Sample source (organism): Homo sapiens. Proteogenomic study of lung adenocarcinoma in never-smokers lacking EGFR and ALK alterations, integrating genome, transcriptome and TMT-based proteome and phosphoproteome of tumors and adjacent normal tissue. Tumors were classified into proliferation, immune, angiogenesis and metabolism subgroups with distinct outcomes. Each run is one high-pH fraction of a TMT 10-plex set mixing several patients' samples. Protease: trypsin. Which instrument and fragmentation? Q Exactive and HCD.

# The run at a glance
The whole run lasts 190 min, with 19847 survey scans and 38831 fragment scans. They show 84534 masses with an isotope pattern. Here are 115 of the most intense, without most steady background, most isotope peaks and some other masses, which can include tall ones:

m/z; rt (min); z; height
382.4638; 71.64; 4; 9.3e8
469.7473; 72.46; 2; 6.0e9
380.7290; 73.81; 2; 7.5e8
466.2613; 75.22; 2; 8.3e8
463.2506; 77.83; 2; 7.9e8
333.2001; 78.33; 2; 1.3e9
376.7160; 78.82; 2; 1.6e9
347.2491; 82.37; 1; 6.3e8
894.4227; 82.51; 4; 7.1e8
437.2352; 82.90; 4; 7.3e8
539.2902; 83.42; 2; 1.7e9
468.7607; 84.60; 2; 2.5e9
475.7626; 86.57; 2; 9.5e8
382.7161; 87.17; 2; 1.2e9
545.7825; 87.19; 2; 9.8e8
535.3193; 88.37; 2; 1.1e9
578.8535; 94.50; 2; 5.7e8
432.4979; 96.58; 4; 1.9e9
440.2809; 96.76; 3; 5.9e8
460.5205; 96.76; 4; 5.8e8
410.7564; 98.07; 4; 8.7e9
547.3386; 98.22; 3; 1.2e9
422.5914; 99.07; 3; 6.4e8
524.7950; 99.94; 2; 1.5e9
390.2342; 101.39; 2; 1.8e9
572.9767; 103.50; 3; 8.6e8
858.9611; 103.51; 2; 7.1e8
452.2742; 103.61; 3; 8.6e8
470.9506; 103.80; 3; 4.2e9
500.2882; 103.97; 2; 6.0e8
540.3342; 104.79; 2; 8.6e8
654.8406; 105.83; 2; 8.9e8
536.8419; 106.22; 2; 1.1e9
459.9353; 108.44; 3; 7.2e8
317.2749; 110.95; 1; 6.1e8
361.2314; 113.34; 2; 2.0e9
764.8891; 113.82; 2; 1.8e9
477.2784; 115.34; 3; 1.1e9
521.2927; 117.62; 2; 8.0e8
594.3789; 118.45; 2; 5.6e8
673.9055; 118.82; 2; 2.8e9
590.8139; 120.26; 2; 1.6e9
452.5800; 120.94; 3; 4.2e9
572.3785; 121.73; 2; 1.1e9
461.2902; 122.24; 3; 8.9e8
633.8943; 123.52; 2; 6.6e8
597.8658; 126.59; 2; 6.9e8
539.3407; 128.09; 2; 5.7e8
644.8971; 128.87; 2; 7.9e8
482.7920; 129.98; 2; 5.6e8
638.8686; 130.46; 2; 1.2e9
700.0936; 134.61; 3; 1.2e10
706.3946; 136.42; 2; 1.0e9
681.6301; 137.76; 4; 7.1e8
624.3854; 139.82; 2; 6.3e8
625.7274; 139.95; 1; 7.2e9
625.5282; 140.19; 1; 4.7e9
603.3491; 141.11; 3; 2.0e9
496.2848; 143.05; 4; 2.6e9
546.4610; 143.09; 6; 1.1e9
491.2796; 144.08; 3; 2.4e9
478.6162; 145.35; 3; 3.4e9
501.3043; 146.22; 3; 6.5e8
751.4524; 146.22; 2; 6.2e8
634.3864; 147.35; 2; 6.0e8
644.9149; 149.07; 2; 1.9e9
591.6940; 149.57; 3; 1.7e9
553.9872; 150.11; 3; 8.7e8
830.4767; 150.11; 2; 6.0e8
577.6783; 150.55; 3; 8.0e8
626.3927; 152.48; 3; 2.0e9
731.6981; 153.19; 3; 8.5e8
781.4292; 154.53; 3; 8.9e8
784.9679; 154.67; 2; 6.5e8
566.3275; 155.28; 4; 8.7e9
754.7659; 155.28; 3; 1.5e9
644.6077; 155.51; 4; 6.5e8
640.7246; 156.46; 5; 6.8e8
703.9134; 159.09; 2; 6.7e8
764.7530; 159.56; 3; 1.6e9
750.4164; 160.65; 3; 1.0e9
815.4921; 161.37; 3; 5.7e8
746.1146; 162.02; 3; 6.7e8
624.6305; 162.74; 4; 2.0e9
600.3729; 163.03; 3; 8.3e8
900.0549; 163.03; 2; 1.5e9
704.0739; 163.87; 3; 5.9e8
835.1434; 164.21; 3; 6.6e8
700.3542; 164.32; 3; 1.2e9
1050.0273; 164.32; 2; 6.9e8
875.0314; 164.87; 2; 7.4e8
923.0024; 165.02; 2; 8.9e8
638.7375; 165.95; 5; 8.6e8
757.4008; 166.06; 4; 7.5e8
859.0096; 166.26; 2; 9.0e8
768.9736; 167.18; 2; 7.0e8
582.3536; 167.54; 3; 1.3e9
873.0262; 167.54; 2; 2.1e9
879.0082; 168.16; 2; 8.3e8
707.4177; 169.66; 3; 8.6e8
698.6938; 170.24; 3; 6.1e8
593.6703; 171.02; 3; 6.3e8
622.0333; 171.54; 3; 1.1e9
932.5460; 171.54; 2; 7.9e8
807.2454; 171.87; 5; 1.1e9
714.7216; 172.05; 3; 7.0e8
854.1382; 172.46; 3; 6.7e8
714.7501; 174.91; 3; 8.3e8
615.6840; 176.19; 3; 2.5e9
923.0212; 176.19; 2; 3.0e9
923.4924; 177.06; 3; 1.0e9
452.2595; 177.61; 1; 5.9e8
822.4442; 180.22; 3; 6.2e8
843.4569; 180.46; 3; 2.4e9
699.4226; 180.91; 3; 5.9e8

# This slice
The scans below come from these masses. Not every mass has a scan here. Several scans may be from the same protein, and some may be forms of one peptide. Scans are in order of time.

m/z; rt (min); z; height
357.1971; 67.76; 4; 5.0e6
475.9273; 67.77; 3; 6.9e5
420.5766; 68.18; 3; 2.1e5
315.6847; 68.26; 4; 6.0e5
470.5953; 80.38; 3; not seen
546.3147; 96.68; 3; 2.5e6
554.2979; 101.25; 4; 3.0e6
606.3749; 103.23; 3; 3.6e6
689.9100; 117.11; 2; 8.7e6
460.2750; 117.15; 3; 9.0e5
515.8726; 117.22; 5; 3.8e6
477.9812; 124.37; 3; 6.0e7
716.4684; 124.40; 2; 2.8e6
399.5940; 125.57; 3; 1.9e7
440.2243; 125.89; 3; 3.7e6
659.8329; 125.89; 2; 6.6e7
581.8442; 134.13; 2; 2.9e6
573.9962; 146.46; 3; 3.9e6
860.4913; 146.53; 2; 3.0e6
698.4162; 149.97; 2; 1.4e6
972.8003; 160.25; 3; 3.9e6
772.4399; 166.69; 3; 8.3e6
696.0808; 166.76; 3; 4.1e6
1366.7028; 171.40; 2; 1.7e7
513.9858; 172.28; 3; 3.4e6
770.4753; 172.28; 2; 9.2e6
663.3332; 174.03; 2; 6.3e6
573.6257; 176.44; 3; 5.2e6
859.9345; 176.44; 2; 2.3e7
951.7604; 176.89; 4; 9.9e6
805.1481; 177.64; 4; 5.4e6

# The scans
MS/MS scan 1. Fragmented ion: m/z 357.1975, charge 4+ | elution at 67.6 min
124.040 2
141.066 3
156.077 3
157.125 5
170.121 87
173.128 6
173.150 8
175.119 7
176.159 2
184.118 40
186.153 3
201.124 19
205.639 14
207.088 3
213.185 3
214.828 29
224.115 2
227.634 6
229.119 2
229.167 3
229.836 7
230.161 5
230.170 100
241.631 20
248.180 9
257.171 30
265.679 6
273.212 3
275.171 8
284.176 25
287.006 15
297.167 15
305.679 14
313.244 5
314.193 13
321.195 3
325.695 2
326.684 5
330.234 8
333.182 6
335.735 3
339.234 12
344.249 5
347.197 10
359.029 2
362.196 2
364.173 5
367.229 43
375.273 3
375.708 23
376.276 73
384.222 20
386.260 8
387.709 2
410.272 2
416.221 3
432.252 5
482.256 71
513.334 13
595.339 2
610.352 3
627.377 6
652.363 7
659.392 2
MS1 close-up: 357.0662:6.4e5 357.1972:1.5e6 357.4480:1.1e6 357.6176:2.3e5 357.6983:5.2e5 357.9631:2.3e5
Fragment assignments: 184.118 = b1++, 201.124 = int DI-CO, 229.119 = int DI, 230.170 = tag ion, 241.631 = b2++, 257.171 = y2++, 305.679 = y3-NH3++, 314.193 = y3++, 326.684 = b4++, 339.234 = a1, 367.229 = b1, 376.276 = y1, 384.222 = y5-CH4SO++, 387.709 = y4++, 416.221 = y5++, 482.256 = b2, 513.334 = y2, 595.339 = b3, 610.352 = y3-NH3, 627.377 = y3, 652.363 = b4
Candidate sequences:
  [TMT6plex]-HDIGM[Oxidation]NHK[TMT6plex]: very strong, 99%

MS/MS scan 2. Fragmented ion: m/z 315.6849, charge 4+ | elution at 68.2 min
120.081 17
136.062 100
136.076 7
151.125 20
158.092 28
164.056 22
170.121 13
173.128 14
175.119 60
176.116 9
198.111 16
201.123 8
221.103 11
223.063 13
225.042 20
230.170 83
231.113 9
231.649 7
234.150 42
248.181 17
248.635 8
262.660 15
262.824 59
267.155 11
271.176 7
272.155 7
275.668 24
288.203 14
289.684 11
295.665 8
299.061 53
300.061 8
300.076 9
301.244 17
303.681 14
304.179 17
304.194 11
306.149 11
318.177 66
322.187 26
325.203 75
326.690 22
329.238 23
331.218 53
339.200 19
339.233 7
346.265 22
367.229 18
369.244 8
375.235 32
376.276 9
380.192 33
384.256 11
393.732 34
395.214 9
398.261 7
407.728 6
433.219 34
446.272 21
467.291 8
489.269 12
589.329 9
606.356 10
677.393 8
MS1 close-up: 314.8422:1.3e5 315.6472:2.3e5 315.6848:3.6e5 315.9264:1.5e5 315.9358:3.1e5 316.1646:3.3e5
Fragment assignments: 136.076 = immonium Y, 158.092 = y1-NH3, 175.119 = y1, 230.170 = tag ion, 271.176 = y2-NH3, 272.155 = b5+++, 288.203 = y2, 303.681 = b3++, 339.200 = b4++, 375.235 = y3, 407.728 = b5++, 446.272 = y4, 589.329 = b3-NH3, 606.356 = b3, 677.393 = b4
Candidate sequences:
  [TMT6plex]-RYGAHASLR: very strong, 99%

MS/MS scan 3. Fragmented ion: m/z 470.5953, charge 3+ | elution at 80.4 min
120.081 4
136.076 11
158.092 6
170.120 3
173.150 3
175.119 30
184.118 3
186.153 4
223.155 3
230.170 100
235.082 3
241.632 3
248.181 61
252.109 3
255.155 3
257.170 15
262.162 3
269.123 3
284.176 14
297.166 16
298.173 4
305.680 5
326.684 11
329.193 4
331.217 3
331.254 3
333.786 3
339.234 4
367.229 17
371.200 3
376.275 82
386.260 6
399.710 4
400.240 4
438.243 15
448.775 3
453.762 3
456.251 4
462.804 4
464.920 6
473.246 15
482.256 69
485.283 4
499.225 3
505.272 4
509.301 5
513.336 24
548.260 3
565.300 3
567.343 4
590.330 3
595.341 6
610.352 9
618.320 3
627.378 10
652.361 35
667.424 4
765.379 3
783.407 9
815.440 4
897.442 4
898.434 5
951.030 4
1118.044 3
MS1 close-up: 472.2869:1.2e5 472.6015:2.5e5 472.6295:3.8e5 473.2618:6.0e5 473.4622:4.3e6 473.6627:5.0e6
Compared with scan 1, this peptide measures about 16.00 Da lighter. The peaks in common include that scan's b2++, b3, b4, b4++, y1, y2, y2++ and y3.
Fragment assignments: 184.118 = b1++, 230.170 = tag ion, 241.632 = b2++, 252.109 = int NH, 257.170 = y2++, 298.173 = b3++, 305.680 = y3-NH3++, 326.684 = b4++, 339.234 = a1, 367.229 = b1, 371.200 = y4-NH3++, 376.275 = y1, 399.710 = y5-NH3++, 456.251 = y6-NH3++, 464.920 = prec-NH3+++, 482.256 = b2, 513.336 = y2, 567.343 = a3, 595.341 = b3, 610.352 = y3-NH3, 627.378 = y3, 652.361 = b4, 783.407 = b5, 815.440 = y5, 897.442 = b6
Candidate sequences:
  [TMT6plex]-HDIGMNHK[TMT6plex]: very strong, 99%

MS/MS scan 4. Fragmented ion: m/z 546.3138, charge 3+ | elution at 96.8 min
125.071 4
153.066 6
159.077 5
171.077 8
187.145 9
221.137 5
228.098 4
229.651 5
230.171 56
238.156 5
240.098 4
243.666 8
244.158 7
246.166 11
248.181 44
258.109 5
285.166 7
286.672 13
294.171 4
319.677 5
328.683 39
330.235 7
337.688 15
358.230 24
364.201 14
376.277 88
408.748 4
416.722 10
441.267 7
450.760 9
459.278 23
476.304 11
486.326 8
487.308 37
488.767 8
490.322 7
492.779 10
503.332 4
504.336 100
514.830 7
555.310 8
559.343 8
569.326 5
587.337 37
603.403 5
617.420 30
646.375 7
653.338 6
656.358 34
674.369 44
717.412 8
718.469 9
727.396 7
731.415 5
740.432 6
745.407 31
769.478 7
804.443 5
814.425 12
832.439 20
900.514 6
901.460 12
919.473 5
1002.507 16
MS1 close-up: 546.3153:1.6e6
Fragment assignments: 159.077 = int SA, 230.171 = tag ion, 244.158 = y2-NH3++, 330.235 = a1, 358.230 = b1, 376.277 = y1, 441.267 = b2-H2O, 459.278 = b2, 486.326 = y2-H2O, 487.308 = y2-NH3, 504.336 = y2, 559.343 = a3, 569.326 = b3-H2O, 587.337 = b3, 617.420 = y3, 646.375 = a4, 656.358 = b4-H2O, 674.369 = b4, 717.412 = a5, 718.469 = y4, 727.396 = b5-H2O, 745.407 = b5, 804.443 = a6, 814.425 = b6-H2O, 832.439 = b6, 901.460 = b7-H2O, 919.473 = b7, 1002.507 = b8-H2O
Candidate sequences:
  [TMT6plex]-QTQSASSTLQK[TMT6plex]: very strong, 99%

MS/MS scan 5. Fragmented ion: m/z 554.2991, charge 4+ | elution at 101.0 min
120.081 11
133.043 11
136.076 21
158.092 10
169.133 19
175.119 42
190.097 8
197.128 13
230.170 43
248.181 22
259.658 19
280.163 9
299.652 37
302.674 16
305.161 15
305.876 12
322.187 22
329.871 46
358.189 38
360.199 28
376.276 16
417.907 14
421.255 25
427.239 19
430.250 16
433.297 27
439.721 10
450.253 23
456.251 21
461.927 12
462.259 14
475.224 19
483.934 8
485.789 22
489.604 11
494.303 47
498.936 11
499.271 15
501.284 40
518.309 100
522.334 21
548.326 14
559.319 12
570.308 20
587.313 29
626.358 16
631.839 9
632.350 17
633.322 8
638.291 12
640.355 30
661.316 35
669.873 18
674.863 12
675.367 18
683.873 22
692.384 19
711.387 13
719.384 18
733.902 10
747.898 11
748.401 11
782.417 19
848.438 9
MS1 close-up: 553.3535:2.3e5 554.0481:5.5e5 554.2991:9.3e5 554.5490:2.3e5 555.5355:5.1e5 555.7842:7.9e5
Fragment assignments: 120.081 = immonium F, 136.076 = immonium Y, 158.092 = y1-NH3, 169.133 = int PV-CO, 175.119 = y1, 197.128 = int PV, 230.170 = tag ion, 259.658 = y4++, 305.161 = y2-NH3, 322.187 = y2, 329.871 = b4+++, 360.199 = y6++, 421.255 = y3, 427.239 = b6+++, 456.251 = b7+++, 485.789 = b4-NH3++, 494.303 = b4++, 498.936 = b8+++, 499.271 = b8+++ 13C, 501.284 = y4-NH3, 518.309 = y4, 631.839 = b6-NH3++, 632.350 = y5, 640.355 = b6++, 674.863 = b7-H2O++, 675.367 = b7-H2O++ 13C, 683.873 = b7++, 719.384 = y6, 747.898 = b8++, 748.401 = b8++ 13C, 782.417 = b9-H2O++, 848.438 = b10++
Candidate sequences:
  [TMT6plex]-K[TMT6plex]REDYESQSNPVFR with an M+1 precursor: very strong, 99%

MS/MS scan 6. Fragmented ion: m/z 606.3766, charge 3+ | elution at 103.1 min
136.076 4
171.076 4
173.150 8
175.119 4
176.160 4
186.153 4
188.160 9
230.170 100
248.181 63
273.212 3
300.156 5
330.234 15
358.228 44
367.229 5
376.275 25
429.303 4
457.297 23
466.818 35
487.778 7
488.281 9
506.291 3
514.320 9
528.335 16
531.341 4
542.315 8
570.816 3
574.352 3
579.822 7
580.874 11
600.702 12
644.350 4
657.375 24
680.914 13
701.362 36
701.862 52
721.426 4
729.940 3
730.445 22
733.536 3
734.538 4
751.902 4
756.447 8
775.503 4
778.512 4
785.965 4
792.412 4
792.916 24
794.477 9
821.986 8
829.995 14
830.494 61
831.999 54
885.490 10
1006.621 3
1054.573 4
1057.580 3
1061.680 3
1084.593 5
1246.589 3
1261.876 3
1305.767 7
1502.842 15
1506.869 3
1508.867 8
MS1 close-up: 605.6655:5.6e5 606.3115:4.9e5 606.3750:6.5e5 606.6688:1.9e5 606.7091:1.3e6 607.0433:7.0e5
Fragment assignments: 230.170 = tag ion, 300.156 = int VAE, 330.234 = a1, 358.228 = b1, 376.275 = y1, 429.303 = a2, 457.297 = b2, 466.818 = y4++, 528.335 = b3, 531.341 = y5++, 580.874 = y6++, 600.702 = prec-NH3+++, 657.375 = b4, 680.914 = y8++, 721.426 = b9++, 730.445 = y9++, 733.536 = y2, 756.447 = b5, 885.490 = b6, 1061.680 = y5, 1084.593 = b8
Candidate sequences:
  [TMT6plex]-QVAEVEAQK[TMT6plex]K[TMT6plex]: very strong, 99%

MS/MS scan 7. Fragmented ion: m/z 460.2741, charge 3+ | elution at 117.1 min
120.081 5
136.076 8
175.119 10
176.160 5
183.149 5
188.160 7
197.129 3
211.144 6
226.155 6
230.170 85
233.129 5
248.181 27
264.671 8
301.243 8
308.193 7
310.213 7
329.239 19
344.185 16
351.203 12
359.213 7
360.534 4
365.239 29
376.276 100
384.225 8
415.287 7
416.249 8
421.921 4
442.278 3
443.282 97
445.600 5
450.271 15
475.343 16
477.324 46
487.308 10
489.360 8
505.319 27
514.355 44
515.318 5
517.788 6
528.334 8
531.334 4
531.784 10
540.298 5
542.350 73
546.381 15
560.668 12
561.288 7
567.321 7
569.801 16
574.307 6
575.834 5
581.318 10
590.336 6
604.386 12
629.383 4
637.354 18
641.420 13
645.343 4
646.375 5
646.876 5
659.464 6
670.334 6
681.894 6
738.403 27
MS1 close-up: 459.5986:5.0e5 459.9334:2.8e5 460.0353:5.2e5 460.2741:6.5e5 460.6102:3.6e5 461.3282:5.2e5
Fragment assignments: 230.170 = tag ion, 301.243 = a1, 329.239 = b1, 376.276 = y1, 415.287 = a2, 443.282 = b2, 477.324 = y2, 514.355 = a3, 542.350 = b3, 637.354 = y3, 641.420 = b4, 738.403 = y4
Candidate sequences:
  [TMT6plex]-VNVVTC[Carbamidomethyl]TK[TMT6plex]: very strong, 99%

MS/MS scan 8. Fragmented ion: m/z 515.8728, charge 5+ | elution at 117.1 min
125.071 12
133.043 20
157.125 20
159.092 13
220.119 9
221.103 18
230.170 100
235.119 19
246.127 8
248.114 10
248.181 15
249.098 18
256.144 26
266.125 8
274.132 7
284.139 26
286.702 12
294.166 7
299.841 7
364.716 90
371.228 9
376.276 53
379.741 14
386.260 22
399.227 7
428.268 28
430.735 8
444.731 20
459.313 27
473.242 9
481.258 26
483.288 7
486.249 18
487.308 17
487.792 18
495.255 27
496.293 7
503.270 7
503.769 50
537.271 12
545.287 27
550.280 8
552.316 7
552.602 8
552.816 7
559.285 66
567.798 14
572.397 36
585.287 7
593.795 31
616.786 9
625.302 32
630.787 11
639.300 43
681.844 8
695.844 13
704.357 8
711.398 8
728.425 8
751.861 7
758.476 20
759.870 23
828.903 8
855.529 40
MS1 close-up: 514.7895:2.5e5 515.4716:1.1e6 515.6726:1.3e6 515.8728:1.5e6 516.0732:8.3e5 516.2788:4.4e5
Fragment assignments: 133.043 = immonium C(cam), 159.092 = immonium W, 230.170 = tag ion, 364.716 = b4++, 376.276 = y1, 444.731 = b5++, 459.313 = y2-CH4SO, 483.288 = b2-NH3, 486.249 = b6-H2O++, 495.255 = b6++, 550.280 = b7-H2O++, 552.602 = b11+++, 559.285 = b7++, 572.397 = y3-CH4SO, 630.787 = b8-NH3++, 639.300 = b8++, 695.844 = b9++, 711.398 = b4-NH3, 728.425 = b4, 758.476 = y4-CH4SO, 759.870 = b10++, 855.529 = y5-CH4SO
Candidate sequences:
  [TMT6plex]-NRLDC[Carbamidomethyl]TQC[Carbamidomethyl]LQHPWLM[Oxidation]K[TMT6plex] with an M+1 precursor: moderate, 80%
  [TMT6plex]-NRLDC[Carbamidomethyl]TQC[Carbamidomethyl]LQHP[Oxidation]WLMK[TMT6plex] with an M+1 precursor: very weak, 5%
These differ only in where the modification sits.

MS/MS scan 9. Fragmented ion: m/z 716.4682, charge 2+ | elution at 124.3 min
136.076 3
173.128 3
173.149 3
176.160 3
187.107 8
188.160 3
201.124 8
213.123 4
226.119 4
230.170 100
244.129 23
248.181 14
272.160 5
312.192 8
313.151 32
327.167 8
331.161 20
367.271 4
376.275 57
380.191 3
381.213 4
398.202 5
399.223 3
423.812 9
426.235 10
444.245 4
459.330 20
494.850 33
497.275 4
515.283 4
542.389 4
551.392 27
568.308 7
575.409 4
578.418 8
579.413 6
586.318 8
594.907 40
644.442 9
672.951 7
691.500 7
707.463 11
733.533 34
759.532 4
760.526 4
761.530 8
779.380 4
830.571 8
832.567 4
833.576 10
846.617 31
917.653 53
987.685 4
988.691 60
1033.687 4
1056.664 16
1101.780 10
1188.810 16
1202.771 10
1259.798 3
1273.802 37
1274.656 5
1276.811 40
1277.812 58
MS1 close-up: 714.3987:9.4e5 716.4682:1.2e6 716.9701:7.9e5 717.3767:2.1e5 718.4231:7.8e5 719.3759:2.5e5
Fragment assignments: 173.128 = int SL-CO, 187.107 = int VS, 201.124 = int SL, 226.119 = b3-H2O, 230.170 = tag ion, 244.129 = b3, 272.160 = int SLA, 313.151 = b4-H2O, 331.161 = b4, 376.275 = y1, 426.235 = b5-H2O, 444.245 = b5, 494.850 = y5++, 497.275 = b6-H2O, 515.283 = b6, 542.389 = int ALK[TMT6plex], 551.392 = y6++, 568.308 = b7-H2O, 586.318 = b7, 594.907 = y7++, 644.442 = y8++, 672.951 = y9++, 707.463 = prec-H2O++, 733.533 = y2, 846.617 = y3, 917.653 = y4, 988.691 = y5, 1056.664 = b9, 1101.780 = y6, 1188.810 = y7
Candidate sequences:
  SGVSLAALK[TMT6plex]K[TMT6plex]: very strong, 99%

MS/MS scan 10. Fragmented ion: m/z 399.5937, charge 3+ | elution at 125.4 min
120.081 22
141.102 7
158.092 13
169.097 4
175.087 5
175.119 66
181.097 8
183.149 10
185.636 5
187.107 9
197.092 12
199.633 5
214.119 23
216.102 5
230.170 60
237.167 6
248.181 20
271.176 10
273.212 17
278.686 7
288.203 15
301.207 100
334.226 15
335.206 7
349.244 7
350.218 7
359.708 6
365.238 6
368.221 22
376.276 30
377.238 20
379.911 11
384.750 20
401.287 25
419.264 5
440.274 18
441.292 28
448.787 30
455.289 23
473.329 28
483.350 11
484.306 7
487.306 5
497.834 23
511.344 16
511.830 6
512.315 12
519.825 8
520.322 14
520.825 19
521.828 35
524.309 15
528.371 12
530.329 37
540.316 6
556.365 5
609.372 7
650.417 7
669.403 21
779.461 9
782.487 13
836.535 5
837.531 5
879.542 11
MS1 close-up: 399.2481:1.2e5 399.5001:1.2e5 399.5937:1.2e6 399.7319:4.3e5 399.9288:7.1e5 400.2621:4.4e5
Fragment assignments: 158.092 = y1-NH3, 175.119 = y1, 230.170 = tag ion, 271.176 = y2-NH3, 273.212 = a1, 288.203 = y2, 301.207 = b1, 334.226 = b4++, 335.206 = y5-NH3++, 401.287 = y3, 440.274 = y7-NH3++, 448.787 = y7++, 455.289 = b6++, 483.350 = a3, 511.344 = b3, 511.830 = b7++, 512.315 = y4-H2O, 530.329 = y4, 609.372 = int PLREL, 650.417 = b4-NH3, 669.403 = y5-NH3, 779.461 = b5-NH3, 782.487 = y6-NH3, 879.542 = y7-NH3
Candidate sequences:
  [TMT6plex]-APLRELLR: very strong, 99%

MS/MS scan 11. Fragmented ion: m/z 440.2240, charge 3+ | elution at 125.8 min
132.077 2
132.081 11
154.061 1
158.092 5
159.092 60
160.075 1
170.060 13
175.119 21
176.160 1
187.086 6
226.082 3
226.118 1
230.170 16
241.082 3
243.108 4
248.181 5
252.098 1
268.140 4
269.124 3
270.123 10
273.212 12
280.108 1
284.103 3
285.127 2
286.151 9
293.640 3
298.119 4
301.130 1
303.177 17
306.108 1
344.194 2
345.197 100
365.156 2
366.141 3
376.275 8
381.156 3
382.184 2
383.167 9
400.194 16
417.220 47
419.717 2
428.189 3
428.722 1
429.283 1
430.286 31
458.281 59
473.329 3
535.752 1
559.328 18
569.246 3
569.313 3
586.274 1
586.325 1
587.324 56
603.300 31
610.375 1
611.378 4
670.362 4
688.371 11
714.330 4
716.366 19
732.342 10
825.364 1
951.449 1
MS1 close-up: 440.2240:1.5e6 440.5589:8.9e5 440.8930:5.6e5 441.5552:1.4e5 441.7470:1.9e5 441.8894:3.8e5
Fragment assignments: 158.092 = y1-NH3, 159.092 = immonium W, 175.119 = y1, 230.170 = tag ion, 243.108 = int NQ, 286.151 = y2-NH3, 293.640 = y4-NH3++, 301.130 = int WN, 303.177 = y2, 345.197 = b1, 400.194 = y3-NH3, 417.220 = y3, 430.286 = a2, 458.281 = b2, 559.328 = a3, 569.313 = b3-H2O, 586.274 = y4-NH3, 587.324 = b3, 603.300 = y4, 688.371 = a4, 714.330 = y5-H2O, 716.366 = b4, 732.342 = y5
Candidate sequences:
  [TMT6plex]-DLEEWNQR: very strong, 99%

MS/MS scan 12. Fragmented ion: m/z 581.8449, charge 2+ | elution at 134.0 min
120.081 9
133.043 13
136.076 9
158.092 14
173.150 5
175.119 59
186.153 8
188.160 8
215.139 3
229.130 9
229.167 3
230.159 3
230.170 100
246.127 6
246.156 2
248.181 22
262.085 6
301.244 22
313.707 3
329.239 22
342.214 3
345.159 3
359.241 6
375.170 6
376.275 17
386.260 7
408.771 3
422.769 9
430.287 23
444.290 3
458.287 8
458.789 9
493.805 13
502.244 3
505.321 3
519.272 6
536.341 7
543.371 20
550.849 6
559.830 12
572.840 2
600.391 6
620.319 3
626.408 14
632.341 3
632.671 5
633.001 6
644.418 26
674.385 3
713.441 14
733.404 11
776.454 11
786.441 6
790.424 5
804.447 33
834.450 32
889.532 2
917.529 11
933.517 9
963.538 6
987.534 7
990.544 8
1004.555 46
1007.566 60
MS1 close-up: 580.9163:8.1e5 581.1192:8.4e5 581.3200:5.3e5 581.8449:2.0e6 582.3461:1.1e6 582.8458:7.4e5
Fragment assignments: 133.043 = immonium C(cam), 158.092 = y1-NH3, 175.119 = y1, 229.130 = y2-NH3, 230.170 = tag ion, 246.156 = y2, 301.244 = a1, 329.239 = b1, 342.214 = y3-NH3, 345.159 = int C[Carbamidomethyl]LA, 359.241 = y3, 375.170 = int LTC[Carbamidomethyl], 430.287 = b2, 502.244 = y4-NH3, 519.272 = y4, 543.371 = b3, 572.840 = prec-H2O++, 620.319 = y5, 626.408 = b4-H2O, 644.418 = b4, 733.404 = y6, 776.454 = a5, 786.441 = b5-H2O, 804.447 = b5, 834.450 = y7, 889.532 = a6, 917.529 = b6
Candidate sequences:
  [TMT6plex]-VTLTC[Carbamidomethyl]LAR: very strong, 99%

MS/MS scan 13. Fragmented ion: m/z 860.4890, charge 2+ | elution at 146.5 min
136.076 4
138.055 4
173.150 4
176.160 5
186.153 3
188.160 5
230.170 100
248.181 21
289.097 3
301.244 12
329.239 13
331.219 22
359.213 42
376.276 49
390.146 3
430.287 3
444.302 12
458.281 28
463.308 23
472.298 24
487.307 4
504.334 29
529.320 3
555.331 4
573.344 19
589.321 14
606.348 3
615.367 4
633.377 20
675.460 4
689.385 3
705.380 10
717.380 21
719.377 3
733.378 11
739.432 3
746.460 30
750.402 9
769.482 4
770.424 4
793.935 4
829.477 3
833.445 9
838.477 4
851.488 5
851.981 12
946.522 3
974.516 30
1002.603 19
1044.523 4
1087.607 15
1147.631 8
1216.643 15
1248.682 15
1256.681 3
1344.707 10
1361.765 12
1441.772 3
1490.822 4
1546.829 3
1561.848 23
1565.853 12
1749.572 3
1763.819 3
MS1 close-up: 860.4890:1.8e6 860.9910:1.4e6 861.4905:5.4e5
Fragment assignments: 230.170 = tag ion, 289.097 = int C[Carbamidomethyl]Q, 331.219 = a1, 359.213 = b1, 376.276 = y1, 390.146 = int TC[Carbamidomethyl]Q, 444.302 = a2, 472.298 = b2, 487.307 = y2-NH3, 504.334 = y2, 555.331 = b3-H2O, 573.344 = b3, 615.367 = y3-H2O, 633.377 = y3, 705.380 = a4, 733.378 = b4, 746.460 = y4, 851.488 = prec-H2O++, 851.981 = prec-NH3++, 946.522 = a6, 974.516 = b6, 1087.607 = b7, 1147.631 = y7, 1216.643 = b8, 1248.682 = y8, 1344.707 = b9, 1361.765 = y9
Candidate sequences:
  [TMT6plex]-ELTC[Carbamidomethyl]QILEQK[TMT6plex]: very strong, 99%
Likely interfering peptide: [TMT6plex]-VEMQPTELVSK[TMT6plex] [z=2] - 458.281 = b2, 463.308 = y2, 589.321 = b3, 675.460 = y4, 717.380 = b4, 1002.603 = y7, 1044.523 = b7, 1256.681 = b9

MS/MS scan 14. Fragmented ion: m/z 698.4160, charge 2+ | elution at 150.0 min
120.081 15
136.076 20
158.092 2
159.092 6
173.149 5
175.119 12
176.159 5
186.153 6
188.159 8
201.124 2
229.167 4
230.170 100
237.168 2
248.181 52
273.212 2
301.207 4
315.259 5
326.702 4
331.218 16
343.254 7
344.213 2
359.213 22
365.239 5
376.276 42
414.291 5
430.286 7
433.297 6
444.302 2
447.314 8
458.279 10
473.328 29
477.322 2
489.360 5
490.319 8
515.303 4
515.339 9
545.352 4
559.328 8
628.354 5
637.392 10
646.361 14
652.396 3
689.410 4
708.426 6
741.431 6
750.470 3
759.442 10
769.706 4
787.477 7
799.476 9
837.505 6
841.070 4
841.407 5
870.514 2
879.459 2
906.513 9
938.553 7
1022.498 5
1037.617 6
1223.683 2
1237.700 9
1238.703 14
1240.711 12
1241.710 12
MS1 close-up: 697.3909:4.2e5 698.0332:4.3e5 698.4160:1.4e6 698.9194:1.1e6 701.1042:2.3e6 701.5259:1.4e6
Fragment assignments: 120.081 = immonium F, 230.170 = tag ion, 331.218 = a1, 359.213 = b1, 376.276 = y1, 430.286 = a2, 458.279 = b2, 490.319 = y2, 559.328 = b3, 628.354 = b4-H2O, 637.392 = y3, 646.361 = b4, 689.410 = prec-H2O++, 741.431 = b5-H2O, 750.470 = y4, 759.442 = b5, 837.505 = y5, 906.513 = b6, 938.553 = y6, 1037.617 = y7
Candidate sequences:
  [TMT6plex]-EVTSLFNK[TMT6plex]: very strong, 99%

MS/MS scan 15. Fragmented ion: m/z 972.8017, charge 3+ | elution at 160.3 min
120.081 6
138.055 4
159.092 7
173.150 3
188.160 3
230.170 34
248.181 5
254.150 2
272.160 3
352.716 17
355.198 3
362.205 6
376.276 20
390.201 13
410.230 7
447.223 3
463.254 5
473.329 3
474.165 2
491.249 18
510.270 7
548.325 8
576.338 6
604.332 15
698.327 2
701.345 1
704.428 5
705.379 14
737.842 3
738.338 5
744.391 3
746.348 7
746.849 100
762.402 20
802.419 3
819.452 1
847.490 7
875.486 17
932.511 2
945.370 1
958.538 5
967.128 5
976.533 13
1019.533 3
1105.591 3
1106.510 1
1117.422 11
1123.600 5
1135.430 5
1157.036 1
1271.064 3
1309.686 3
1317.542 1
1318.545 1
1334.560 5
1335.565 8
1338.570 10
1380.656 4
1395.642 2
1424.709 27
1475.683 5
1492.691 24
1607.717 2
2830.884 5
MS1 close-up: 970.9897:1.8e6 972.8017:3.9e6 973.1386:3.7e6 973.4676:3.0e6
Fragment assignments: 120.081 = immonium F, 159.092 = immonium W, 230.170 = tag ion, 254.150 = int ITG-H2O, 272.160 = int ITG, 352.716 = y4++, 362.205 = a1, 376.276 = y1, 390.201 = b1, 410.230 = y5++, 463.254 = a2, 474.165 = int PSC[Carbamidomethyl]E, 491.249 = b2, 510.270 = y7++, 548.325 = y3, 576.338 = a3, 604.332 = b3, 698.327 = y10++, 704.428 = y4, 705.379 = b4, 737.842 = y11-H2O++, 738.338 = y11-NH3++, 744.391 = b5-H2O, 746.849 = y11++, 762.402 = b5, 802.419 = y5-NH3, 819.452 = y5, 847.490 = a6, 875.486 = b6, 967.128 = prec-NH3+++, 976.533 = b7, 1019.533 = y7, 1105.591 = b8-H2O, 1106.510 = y17++, 1123.600 = b8, 1157.036 = y18++, 1271.064 = b20++, 1309.686 = b9, 1395.642 = y10, 1424.709 = b10, 1492.691 = y11, 1607.717 = y12
Candidate sequences:
  [TMT6plex]-C[Carbamidomethyl]TITGLTFWDPSC[Carbamidomethyl]EAEDRGDK[TMT6plex]: very strong, 99%

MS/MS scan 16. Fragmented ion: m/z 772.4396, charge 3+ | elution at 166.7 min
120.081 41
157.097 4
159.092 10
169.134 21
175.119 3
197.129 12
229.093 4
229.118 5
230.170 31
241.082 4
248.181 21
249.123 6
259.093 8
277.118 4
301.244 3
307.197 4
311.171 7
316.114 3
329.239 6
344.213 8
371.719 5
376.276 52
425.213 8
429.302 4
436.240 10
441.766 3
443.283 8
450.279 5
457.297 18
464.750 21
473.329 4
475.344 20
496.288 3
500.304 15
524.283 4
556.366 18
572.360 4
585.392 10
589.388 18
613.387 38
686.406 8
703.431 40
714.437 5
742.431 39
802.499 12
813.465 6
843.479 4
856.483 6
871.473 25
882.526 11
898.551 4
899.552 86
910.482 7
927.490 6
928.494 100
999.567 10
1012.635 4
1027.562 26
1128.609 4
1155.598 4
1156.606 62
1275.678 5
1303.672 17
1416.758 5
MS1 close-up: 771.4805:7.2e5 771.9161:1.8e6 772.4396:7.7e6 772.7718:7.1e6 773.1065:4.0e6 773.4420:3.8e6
Fragment assignments: 120.081 = immonium F, 157.097 = int GV, 169.134 = int PV-CO, 197.129 = int PV, 229.093 = int NN, 229.118 = int VE, 230.170 = tag ion, 241.082 = int EE-H2O, 249.123 = int EF-CO, 259.093 = int EE, 277.118 = int EF, 301.244 = a1, 311.171 = int PVN, 316.114 = int EEG, 329.239 = b1, 376.276 = y1, 425.213 = int PVNN, 441.766 = y6-NH3++, 443.283 = b2, 450.279 = y6++, 475.344 = y2, 500.304 = b3, 524.283 = int PVNNV, 572.360 = y3-NH3, 585.392 = a4, 589.388 = y3, 613.387 = b4, 686.406 = y4-NH3, 703.431 = y4, 714.437 = a5, 742.431 = b5, 802.499 = y5, 843.479 = a6, 871.473 = b6, 882.526 = y6-NH3, 899.552 = y6, 910.482 = b7-H2O, 928.494 = b7, 999.567 = a8, 1012.635 = y7, 1027.562 = b8, 1128.609 = a9, 1156.606 = b9, 1275.678 = a10, 1303.672 = b10, 1416.758 = b11
Candidate sequences:
  [TMT6plex]-VNGLEEGVEFLPVNNVK[TMT6plex]: very strong, 99%

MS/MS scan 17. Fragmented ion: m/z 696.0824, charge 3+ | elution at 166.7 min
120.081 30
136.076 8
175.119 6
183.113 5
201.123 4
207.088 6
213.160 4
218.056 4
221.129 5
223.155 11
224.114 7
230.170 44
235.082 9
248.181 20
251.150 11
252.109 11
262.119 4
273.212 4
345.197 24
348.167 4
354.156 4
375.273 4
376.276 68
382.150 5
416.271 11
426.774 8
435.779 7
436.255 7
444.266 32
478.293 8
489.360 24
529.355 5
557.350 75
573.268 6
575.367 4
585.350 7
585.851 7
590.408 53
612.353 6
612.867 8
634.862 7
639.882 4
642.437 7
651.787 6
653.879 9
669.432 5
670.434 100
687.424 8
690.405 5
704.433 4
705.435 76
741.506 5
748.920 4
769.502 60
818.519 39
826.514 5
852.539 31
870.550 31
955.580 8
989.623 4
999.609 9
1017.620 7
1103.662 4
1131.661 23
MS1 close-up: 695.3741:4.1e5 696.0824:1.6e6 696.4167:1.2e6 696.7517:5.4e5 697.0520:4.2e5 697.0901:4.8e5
Fragment assignments: 120.081 = immonium F, 183.113 = int VT-H2O, 201.123 = int VT, 213.160 = int VL, 223.155 = int HL-CO, 224.114 = int NH-CO, 230.170 = tag ion, 251.150 = int HL, 252.109 = int NH, 262.119 = int FN, 345.197 = b1, 376.276 = y1, 416.271 = a2, 444.266 = b2, 478.293 = y6++, 489.360 = y2, 529.355 = a3, 557.350 = b3, 590.408 = y3, 634.862 = b9++, 642.437 = a4, 670.434 = b4, 687.424 = y4-H2O, 690.405 = prec-NH3+++, 705.435 = y4, 741.506 = a5, 748.920 = b11++, 769.502 = b5, 818.519 = y5, 852.539 = b6-H2O, 870.550 = b6, 955.580 = y6, 989.623 = a7, 999.609 = b7-H2O, 1017.620 = b7, 1103.662 = a8, 1131.661 = b8
Candidate sequences:
  [TMT6plex]-DVLLVTFNHLDTIK[TMT6plex]: very strong, 99%

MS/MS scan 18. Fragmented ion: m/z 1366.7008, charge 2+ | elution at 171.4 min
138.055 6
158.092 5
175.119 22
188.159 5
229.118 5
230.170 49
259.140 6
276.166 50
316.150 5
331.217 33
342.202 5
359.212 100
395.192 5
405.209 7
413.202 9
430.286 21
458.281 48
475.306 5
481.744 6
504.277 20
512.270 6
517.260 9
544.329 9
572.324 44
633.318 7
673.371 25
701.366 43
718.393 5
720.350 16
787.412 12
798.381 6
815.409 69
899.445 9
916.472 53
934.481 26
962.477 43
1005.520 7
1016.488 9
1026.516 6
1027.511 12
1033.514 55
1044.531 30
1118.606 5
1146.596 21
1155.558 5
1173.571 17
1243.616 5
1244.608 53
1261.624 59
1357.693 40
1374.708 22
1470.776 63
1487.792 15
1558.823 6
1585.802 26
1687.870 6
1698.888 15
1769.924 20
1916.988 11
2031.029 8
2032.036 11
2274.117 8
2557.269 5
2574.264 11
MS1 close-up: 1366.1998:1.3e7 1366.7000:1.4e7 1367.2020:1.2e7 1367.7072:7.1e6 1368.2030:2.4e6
Fragment assignments: 158.092 = y1-NH3, 175.119 = y1, 229.118 = int ID, 230.170 = tag ion, 259.140 = y2-NH3, 276.166 = y2, 316.150 = int VSE, 331.217 = a1, 342.202 = int IDL, 359.212 = b1, 405.209 = y3, 413.202 = int PVSE, 430.286 = a2, 458.281 = b2, 504.277 = y4, 512.270 = int PVSEV, 544.329 = a3, 572.324 = b3, 633.318 = y5, 673.371 = a4, 701.366 = b4, 720.350 = y6, 787.412 = a5, 798.381 = b5-NH3, 815.409 = b5, 899.445 = y8-NH3, 916.472 = y8, 934.481 = a6, 962.477 = b6, 1005.520 = a7, 1016.488 = b7-NH3, 1026.516 = y9-H2O, 1027.511 = y9-NH3, 1033.514 = b7, 1044.531 = y9, 1118.606 = a8, 1146.596 = b8, 1155.558 = y10-H2O, 1173.571 = y10, 1243.616 = b9-H2O, 1244.608 = y11, 1261.624 = b9, 1357.693 = y12, 1374.708 = b10, 1470.776 = y13, 1487.792 = b11, 1558.823 = b12, 1585.802 = y14, 1687.870 = b13, 1698.888 = y15, 1769.924 = y16, 1916.988 = y17, 2031.029 = y18, 2032.036 = y18 13C, 2274.117 = y20, 2557.269 = b21
Candidate sequences:
  [TMT6plex]-EVNENFAIDLIAEQPVSEVETR with an M+1 precursor: very strong, 99%

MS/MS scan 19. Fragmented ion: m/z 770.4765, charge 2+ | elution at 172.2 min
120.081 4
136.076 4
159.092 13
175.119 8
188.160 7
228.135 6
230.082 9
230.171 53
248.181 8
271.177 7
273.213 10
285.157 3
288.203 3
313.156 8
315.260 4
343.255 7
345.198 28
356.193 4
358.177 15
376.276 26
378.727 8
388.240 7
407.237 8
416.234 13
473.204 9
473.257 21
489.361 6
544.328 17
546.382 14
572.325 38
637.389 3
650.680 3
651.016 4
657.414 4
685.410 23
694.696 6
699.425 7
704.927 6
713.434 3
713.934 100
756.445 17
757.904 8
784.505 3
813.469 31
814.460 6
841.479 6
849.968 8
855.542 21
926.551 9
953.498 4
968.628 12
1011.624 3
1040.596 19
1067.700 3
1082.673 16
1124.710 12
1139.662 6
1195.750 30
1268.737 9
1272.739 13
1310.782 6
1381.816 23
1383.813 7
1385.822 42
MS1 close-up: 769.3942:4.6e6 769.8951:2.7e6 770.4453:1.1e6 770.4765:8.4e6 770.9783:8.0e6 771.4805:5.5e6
Fragment assignments: 228.135 = int AGV, 230.171 = tag ion, 271.177 = y2-NH3, 285.157 = int GLN, 288.203 = y2, 345.198 = b1, 356.193 = int AGLN, 388.240 = a2, 416.234 = b2, 473.257 = b3, 544.328 = a4, 572.325 = b4, 657.414 = a5, 685.410 = b5, 704.927 = b12++, 756.445 = b6, 784.505 = y7, 813.469 = b7, 855.542 = y8, 926.551 = b8, 968.628 = y9, 1040.596 = b9, 1067.700 = y10, 1124.710 = y11, 1139.662 = b10, 1195.750 = y12
Candidate sequences:
  [TMT6plex]-DAGVIAGLNVLRI: very strong, 99%

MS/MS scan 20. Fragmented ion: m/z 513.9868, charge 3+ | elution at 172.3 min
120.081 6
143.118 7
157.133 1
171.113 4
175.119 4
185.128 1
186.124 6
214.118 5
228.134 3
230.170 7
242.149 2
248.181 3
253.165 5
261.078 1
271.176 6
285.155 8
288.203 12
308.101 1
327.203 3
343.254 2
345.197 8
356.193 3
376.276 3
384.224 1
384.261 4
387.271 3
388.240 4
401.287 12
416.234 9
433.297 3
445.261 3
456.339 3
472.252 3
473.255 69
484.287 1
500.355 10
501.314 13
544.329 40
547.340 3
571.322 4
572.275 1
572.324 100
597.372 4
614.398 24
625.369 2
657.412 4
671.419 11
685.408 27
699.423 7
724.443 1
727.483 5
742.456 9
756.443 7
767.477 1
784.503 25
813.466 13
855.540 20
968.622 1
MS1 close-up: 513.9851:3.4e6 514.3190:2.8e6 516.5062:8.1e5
The same neutral mass as scan 19, in a different charge state and at about the same time. Shared peaks include scan 19's b4, b5, b6, b7, y2, y7, y8 and y9.
Fragment assignments: 143.118 = int GL-CO, 157.133 = int IA-CO, 171.113 = int GL, 185.128 = int IA, 186.124 = int NV-CO, 214.118 = int NV, 228.134 = int LN, 230.170 = tag ion, 242.149 = int IAG, 271.176 = y2-NH3, 285.155 = int GLN, 288.203 = y2, 327.203 = int LNV, 345.197 = b1, 356.193 = int AGLN, 384.224 = int GLNV, 384.261 = y3-NH3, 388.240 = a2, 401.287 = y3, 416.234 = b2, 445.261 = a3, 473.255 = b3, 500.355 = y4, 544.329 = a4, 572.324 = b4, 597.372 = y5-NH3, 614.398 = y5, 657.412 = a5, 685.408 = b5, 727.483 = y6, 756.443 = b6, 767.477 = y7-NH3, 784.503 = y7, 813.466 = b7, 855.540 = y8, 968.622 = y9
Candidate sequences:
  [TMT6plex]-DAGVIAGLNVLRI: very strong, 99%

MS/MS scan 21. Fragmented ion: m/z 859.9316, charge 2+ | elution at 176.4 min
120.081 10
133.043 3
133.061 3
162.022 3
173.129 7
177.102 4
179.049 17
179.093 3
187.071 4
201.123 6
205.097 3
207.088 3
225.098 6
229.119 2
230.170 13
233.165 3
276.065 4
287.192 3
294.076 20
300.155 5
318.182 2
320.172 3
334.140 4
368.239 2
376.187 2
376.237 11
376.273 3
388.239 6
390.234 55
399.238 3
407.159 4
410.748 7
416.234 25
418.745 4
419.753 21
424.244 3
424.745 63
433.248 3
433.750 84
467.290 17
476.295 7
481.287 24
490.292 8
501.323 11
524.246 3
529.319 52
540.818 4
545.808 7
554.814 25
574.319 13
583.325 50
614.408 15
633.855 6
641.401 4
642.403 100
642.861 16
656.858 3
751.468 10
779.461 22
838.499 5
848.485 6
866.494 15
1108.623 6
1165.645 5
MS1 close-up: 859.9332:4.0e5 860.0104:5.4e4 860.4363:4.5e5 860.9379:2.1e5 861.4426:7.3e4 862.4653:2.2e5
Fragment assignments: 120.081 = immonium F, 133.043 = immonium C(cam), 173.129 = int SL-CO, 177.102 = int GF-CO, 179.049 = y1, 187.071 = int EG, 201.123 = int SL, 205.097 = int GF, 207.088 = int HS-H2O, 225.098 = int HS, 229.119 = int LD, 230.170 = tag ion, 276.065 = y2-H2O, 287.192 = b1, 294.076 = y2, 300.155 = int LEG, 318.182 = int GFL, 334.140 = int EGF, 376.187 = int FLD, 388.239 = a2, 407.159 = y3, 416.234 = b2, 424.745 = b6-H2O++, 433.750 = b6++, 481.287 = b7-H2O++, 490.292 = b7++, 501.323 = a3, 529.319 = b3, 545.808 = b8-H2O++, 554.814 = b8++, 574.319 = b9-H2O++, 583.325 = b9++, 614.408 = a4, 642.403 = b4, 656.858 = b10++, 751.468 = a5, 779.461 = b5, 838.499 = a6, 848.485 = b6-H2O, 866.494 = b6, 1108.623 = b8, 1165.645 = b9
Candidate sequences:
  [TMT6plex]-GELLHSLEGFLDC[Carbamidomethyl]: very strong, 99%

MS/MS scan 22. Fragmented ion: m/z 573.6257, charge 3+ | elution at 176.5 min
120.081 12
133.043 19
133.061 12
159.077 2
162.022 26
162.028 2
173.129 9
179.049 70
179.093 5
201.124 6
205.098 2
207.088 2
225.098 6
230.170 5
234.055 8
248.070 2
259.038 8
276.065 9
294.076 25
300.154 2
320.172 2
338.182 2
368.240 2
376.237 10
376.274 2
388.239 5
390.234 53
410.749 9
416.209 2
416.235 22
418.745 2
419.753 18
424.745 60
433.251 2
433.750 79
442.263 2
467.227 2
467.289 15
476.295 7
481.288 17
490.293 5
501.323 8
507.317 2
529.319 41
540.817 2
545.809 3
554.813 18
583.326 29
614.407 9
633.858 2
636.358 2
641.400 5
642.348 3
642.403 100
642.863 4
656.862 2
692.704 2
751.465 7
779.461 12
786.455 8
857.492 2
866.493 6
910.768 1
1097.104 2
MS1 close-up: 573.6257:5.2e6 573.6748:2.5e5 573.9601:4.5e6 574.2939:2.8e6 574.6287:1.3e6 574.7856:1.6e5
The same neutral mass as scan 21, in a different charge state and at about the same time. Shared peaks include that scan's b6, b6++, b7++, b8++, b9++, b10++, y1 and y2.
Fragment assignments: 120.081 = immonium F, 133.043 = immonium C(cam), 173.129 = int SL-CO, 179.049 = y1, 201.124 = int SL, 205.098 = int GF, 207.088 = int HS-H2O, 225.098 = int HS, 230.170 = tag ion, 276.065 = y2-H2O, 294.076 = y2, 300.154 = int LEG, 320.172 = int LHS-H2O, 338.182 = int LHS, 388.239 = a2, 390.234 = b5++, 416.235 = b2, 424.745 = b6-H2O++, 433.750 = b6++, 467.227 = int HSLE, 481.288 = b7-H2O++, 490.293 = b7++, 501.323 = a3, 529.319 = b3, 545.809 = b8-H2O++, 554.813 = b8++, 583.326 = b9++, 614.407 = a4, 642.403 = b4, 656.862 = b10++, 751.465 = a5, 779.461 = b5, 866.493 = b6
Candidate sequences:
  [TMT6plex]-GELLHSLEGFLDC[Carbamidomethyl]: very strong, 99%

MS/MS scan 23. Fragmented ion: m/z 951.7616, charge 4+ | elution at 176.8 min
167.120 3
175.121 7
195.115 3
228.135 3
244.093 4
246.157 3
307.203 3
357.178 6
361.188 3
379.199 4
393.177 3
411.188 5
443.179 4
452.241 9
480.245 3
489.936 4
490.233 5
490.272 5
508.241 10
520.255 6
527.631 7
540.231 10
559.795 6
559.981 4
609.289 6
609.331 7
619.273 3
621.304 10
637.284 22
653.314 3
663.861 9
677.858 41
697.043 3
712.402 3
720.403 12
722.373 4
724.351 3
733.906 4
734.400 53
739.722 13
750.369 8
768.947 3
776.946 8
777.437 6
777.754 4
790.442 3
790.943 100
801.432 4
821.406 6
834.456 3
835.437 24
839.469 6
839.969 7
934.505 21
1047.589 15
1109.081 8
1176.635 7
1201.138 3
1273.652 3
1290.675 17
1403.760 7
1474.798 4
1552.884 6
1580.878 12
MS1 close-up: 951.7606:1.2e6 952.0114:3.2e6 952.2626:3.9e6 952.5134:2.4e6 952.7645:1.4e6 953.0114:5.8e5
Fragment assignments: no assignments
Candidate sequences: unassigned

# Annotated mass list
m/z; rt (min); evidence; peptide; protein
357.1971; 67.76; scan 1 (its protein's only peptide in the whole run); [TMT6plex]-HDIGM[Oxidation]NHK[TMT6plex]; NDRG1 (rests on one peptide)
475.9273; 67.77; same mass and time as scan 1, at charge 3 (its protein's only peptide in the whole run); [TMT6plex]-HDIGM[Oxidation]NHK[TMT6plex]; NDRG1 (rests on one peptide)
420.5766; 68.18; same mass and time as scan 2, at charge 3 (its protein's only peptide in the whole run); [TMT6plex]-RYGAHASLR; OLFML3 (rests on one peptide)
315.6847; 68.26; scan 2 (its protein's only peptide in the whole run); [TMT6plex]-RYGAHASLR; OLFML3 (rests on one peptide)
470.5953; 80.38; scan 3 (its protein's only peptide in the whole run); [TMT6plex]-HDIGMNHK[TMT6plex]; NDRG1 (rests on one peptide)
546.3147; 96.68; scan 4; [TMT6plex]-QTQSASSTLQK[TMT6plex]; MAP4K4
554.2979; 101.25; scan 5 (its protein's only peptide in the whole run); [TMT6plex]-K[TMT6plex]REDYESQSNPVFR with an M+1 precursor; CLCC1 (rests on one peptide)
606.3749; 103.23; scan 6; [TMT6plex]-QVAEVEAQK[TMT6plex]K[TMT6plex]; GOLGA4
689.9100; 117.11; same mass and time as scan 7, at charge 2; [TMT6plex]-VNVVTC[Carbamidomethyl]TK[TMT6plex]; ST14
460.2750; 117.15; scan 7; [TMT6plex]-VNVVTC[Carbamidomethyl]TK[TMT6plex]; ST14
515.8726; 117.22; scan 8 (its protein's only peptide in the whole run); [TMT6plex]-NRLDC[Carbamidomethyl]TQC[Carbamidomethyl]LQHPWLM[Oxidation]K[TMT6plex] with an M+1 precursor (site uncertain); MYLK (rests on one peptide)
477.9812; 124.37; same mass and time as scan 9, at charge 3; SGVSLAALK[TMT6plex]K[TMT6plex]; H1-4 (or a close relative)
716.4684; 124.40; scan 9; SGVSLAALK[TMT6plex]K[TMT6plex]; H1-4 (or a close relative)
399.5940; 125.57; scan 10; [TMT6plex]-APLRELLR; ILK
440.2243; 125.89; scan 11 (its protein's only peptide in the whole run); [TMT6plex]-DLEEWNQR; CLTB (rests on one peptide)
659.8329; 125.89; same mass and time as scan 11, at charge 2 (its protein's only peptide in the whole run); [TMT6plex]-DLEEWNQR; CLTB (rests on one peptide)
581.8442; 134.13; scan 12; [TMT6plex]-VTLTC[Carbamidomethyl]LAR; IGHA1 (or a close relative)
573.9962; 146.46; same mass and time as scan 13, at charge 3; [TMT6plex]-ELTC[Carbamidomethyl]QILEQK[TMT6plex]; GOLGA4
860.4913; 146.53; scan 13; [TMT6plex]-ELTC[Carbamidomethyl]QILEQK[TMT6plex]; GOLGA4
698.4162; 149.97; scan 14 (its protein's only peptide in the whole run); [TMT6plex]-EVTSLFNK[TMT6plex]; TDRP (rests on one peptide)
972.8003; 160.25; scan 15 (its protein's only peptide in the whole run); [TMT6plex]-C[Carbamidomethyl]TITGLTFWDPSC[Carbamidomethyl]EAEDRGDK[TMT6plex]; ENG (rests on one peptide)
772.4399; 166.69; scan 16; [TMT6plex]-VNGLEEGVEFLPVNNVK[TMT6plex]; ST14
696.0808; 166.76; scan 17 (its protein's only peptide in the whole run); [TMT6plex]-DVLLVTFNHLDTIK[TMT6plex]; OSCP1 (rests on one peptide)
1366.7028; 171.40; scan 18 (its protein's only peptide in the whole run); [TMT6plex]-EVNENFAIDLIAEQPVSEVETR with an M+1 precursor; NDUFS6 (rests on one peptide)
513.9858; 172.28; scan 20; [TMT6plex]-DAGVIAGLNVLRI; HSPA1A (or a close relative)
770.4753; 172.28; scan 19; [TMT6plex]-DAGVIAGLNVLRI; HSPA1A (or a close relative)
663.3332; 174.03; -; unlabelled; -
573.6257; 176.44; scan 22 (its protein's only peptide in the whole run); [TMT6plex]-GELLHSLEGFLDC[Carbamidomethyl]; SLC4A1 (rests on one peptide)
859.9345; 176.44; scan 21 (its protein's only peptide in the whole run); [TMT6plex]-GELLHSLEGFLDC[Carbamidomethyl]; SLC4A1 (rests on one peptide)
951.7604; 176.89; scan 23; unlabelled; -
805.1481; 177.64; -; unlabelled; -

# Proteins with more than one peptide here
- Scans 6 and 13: 2 peptides of Golgin subfamily A member 4 (GOLGA4, Q13439). These scans cover residues 841-850 and 1846-1855 of its 2230 residues.
- Scans 7 and 16: 2 peptides of Suppressor of tumorigenicity 14 protein (ST14, Q9Y5Y6). These scans cover residues 29-45 and 562-569 of its 855 residues.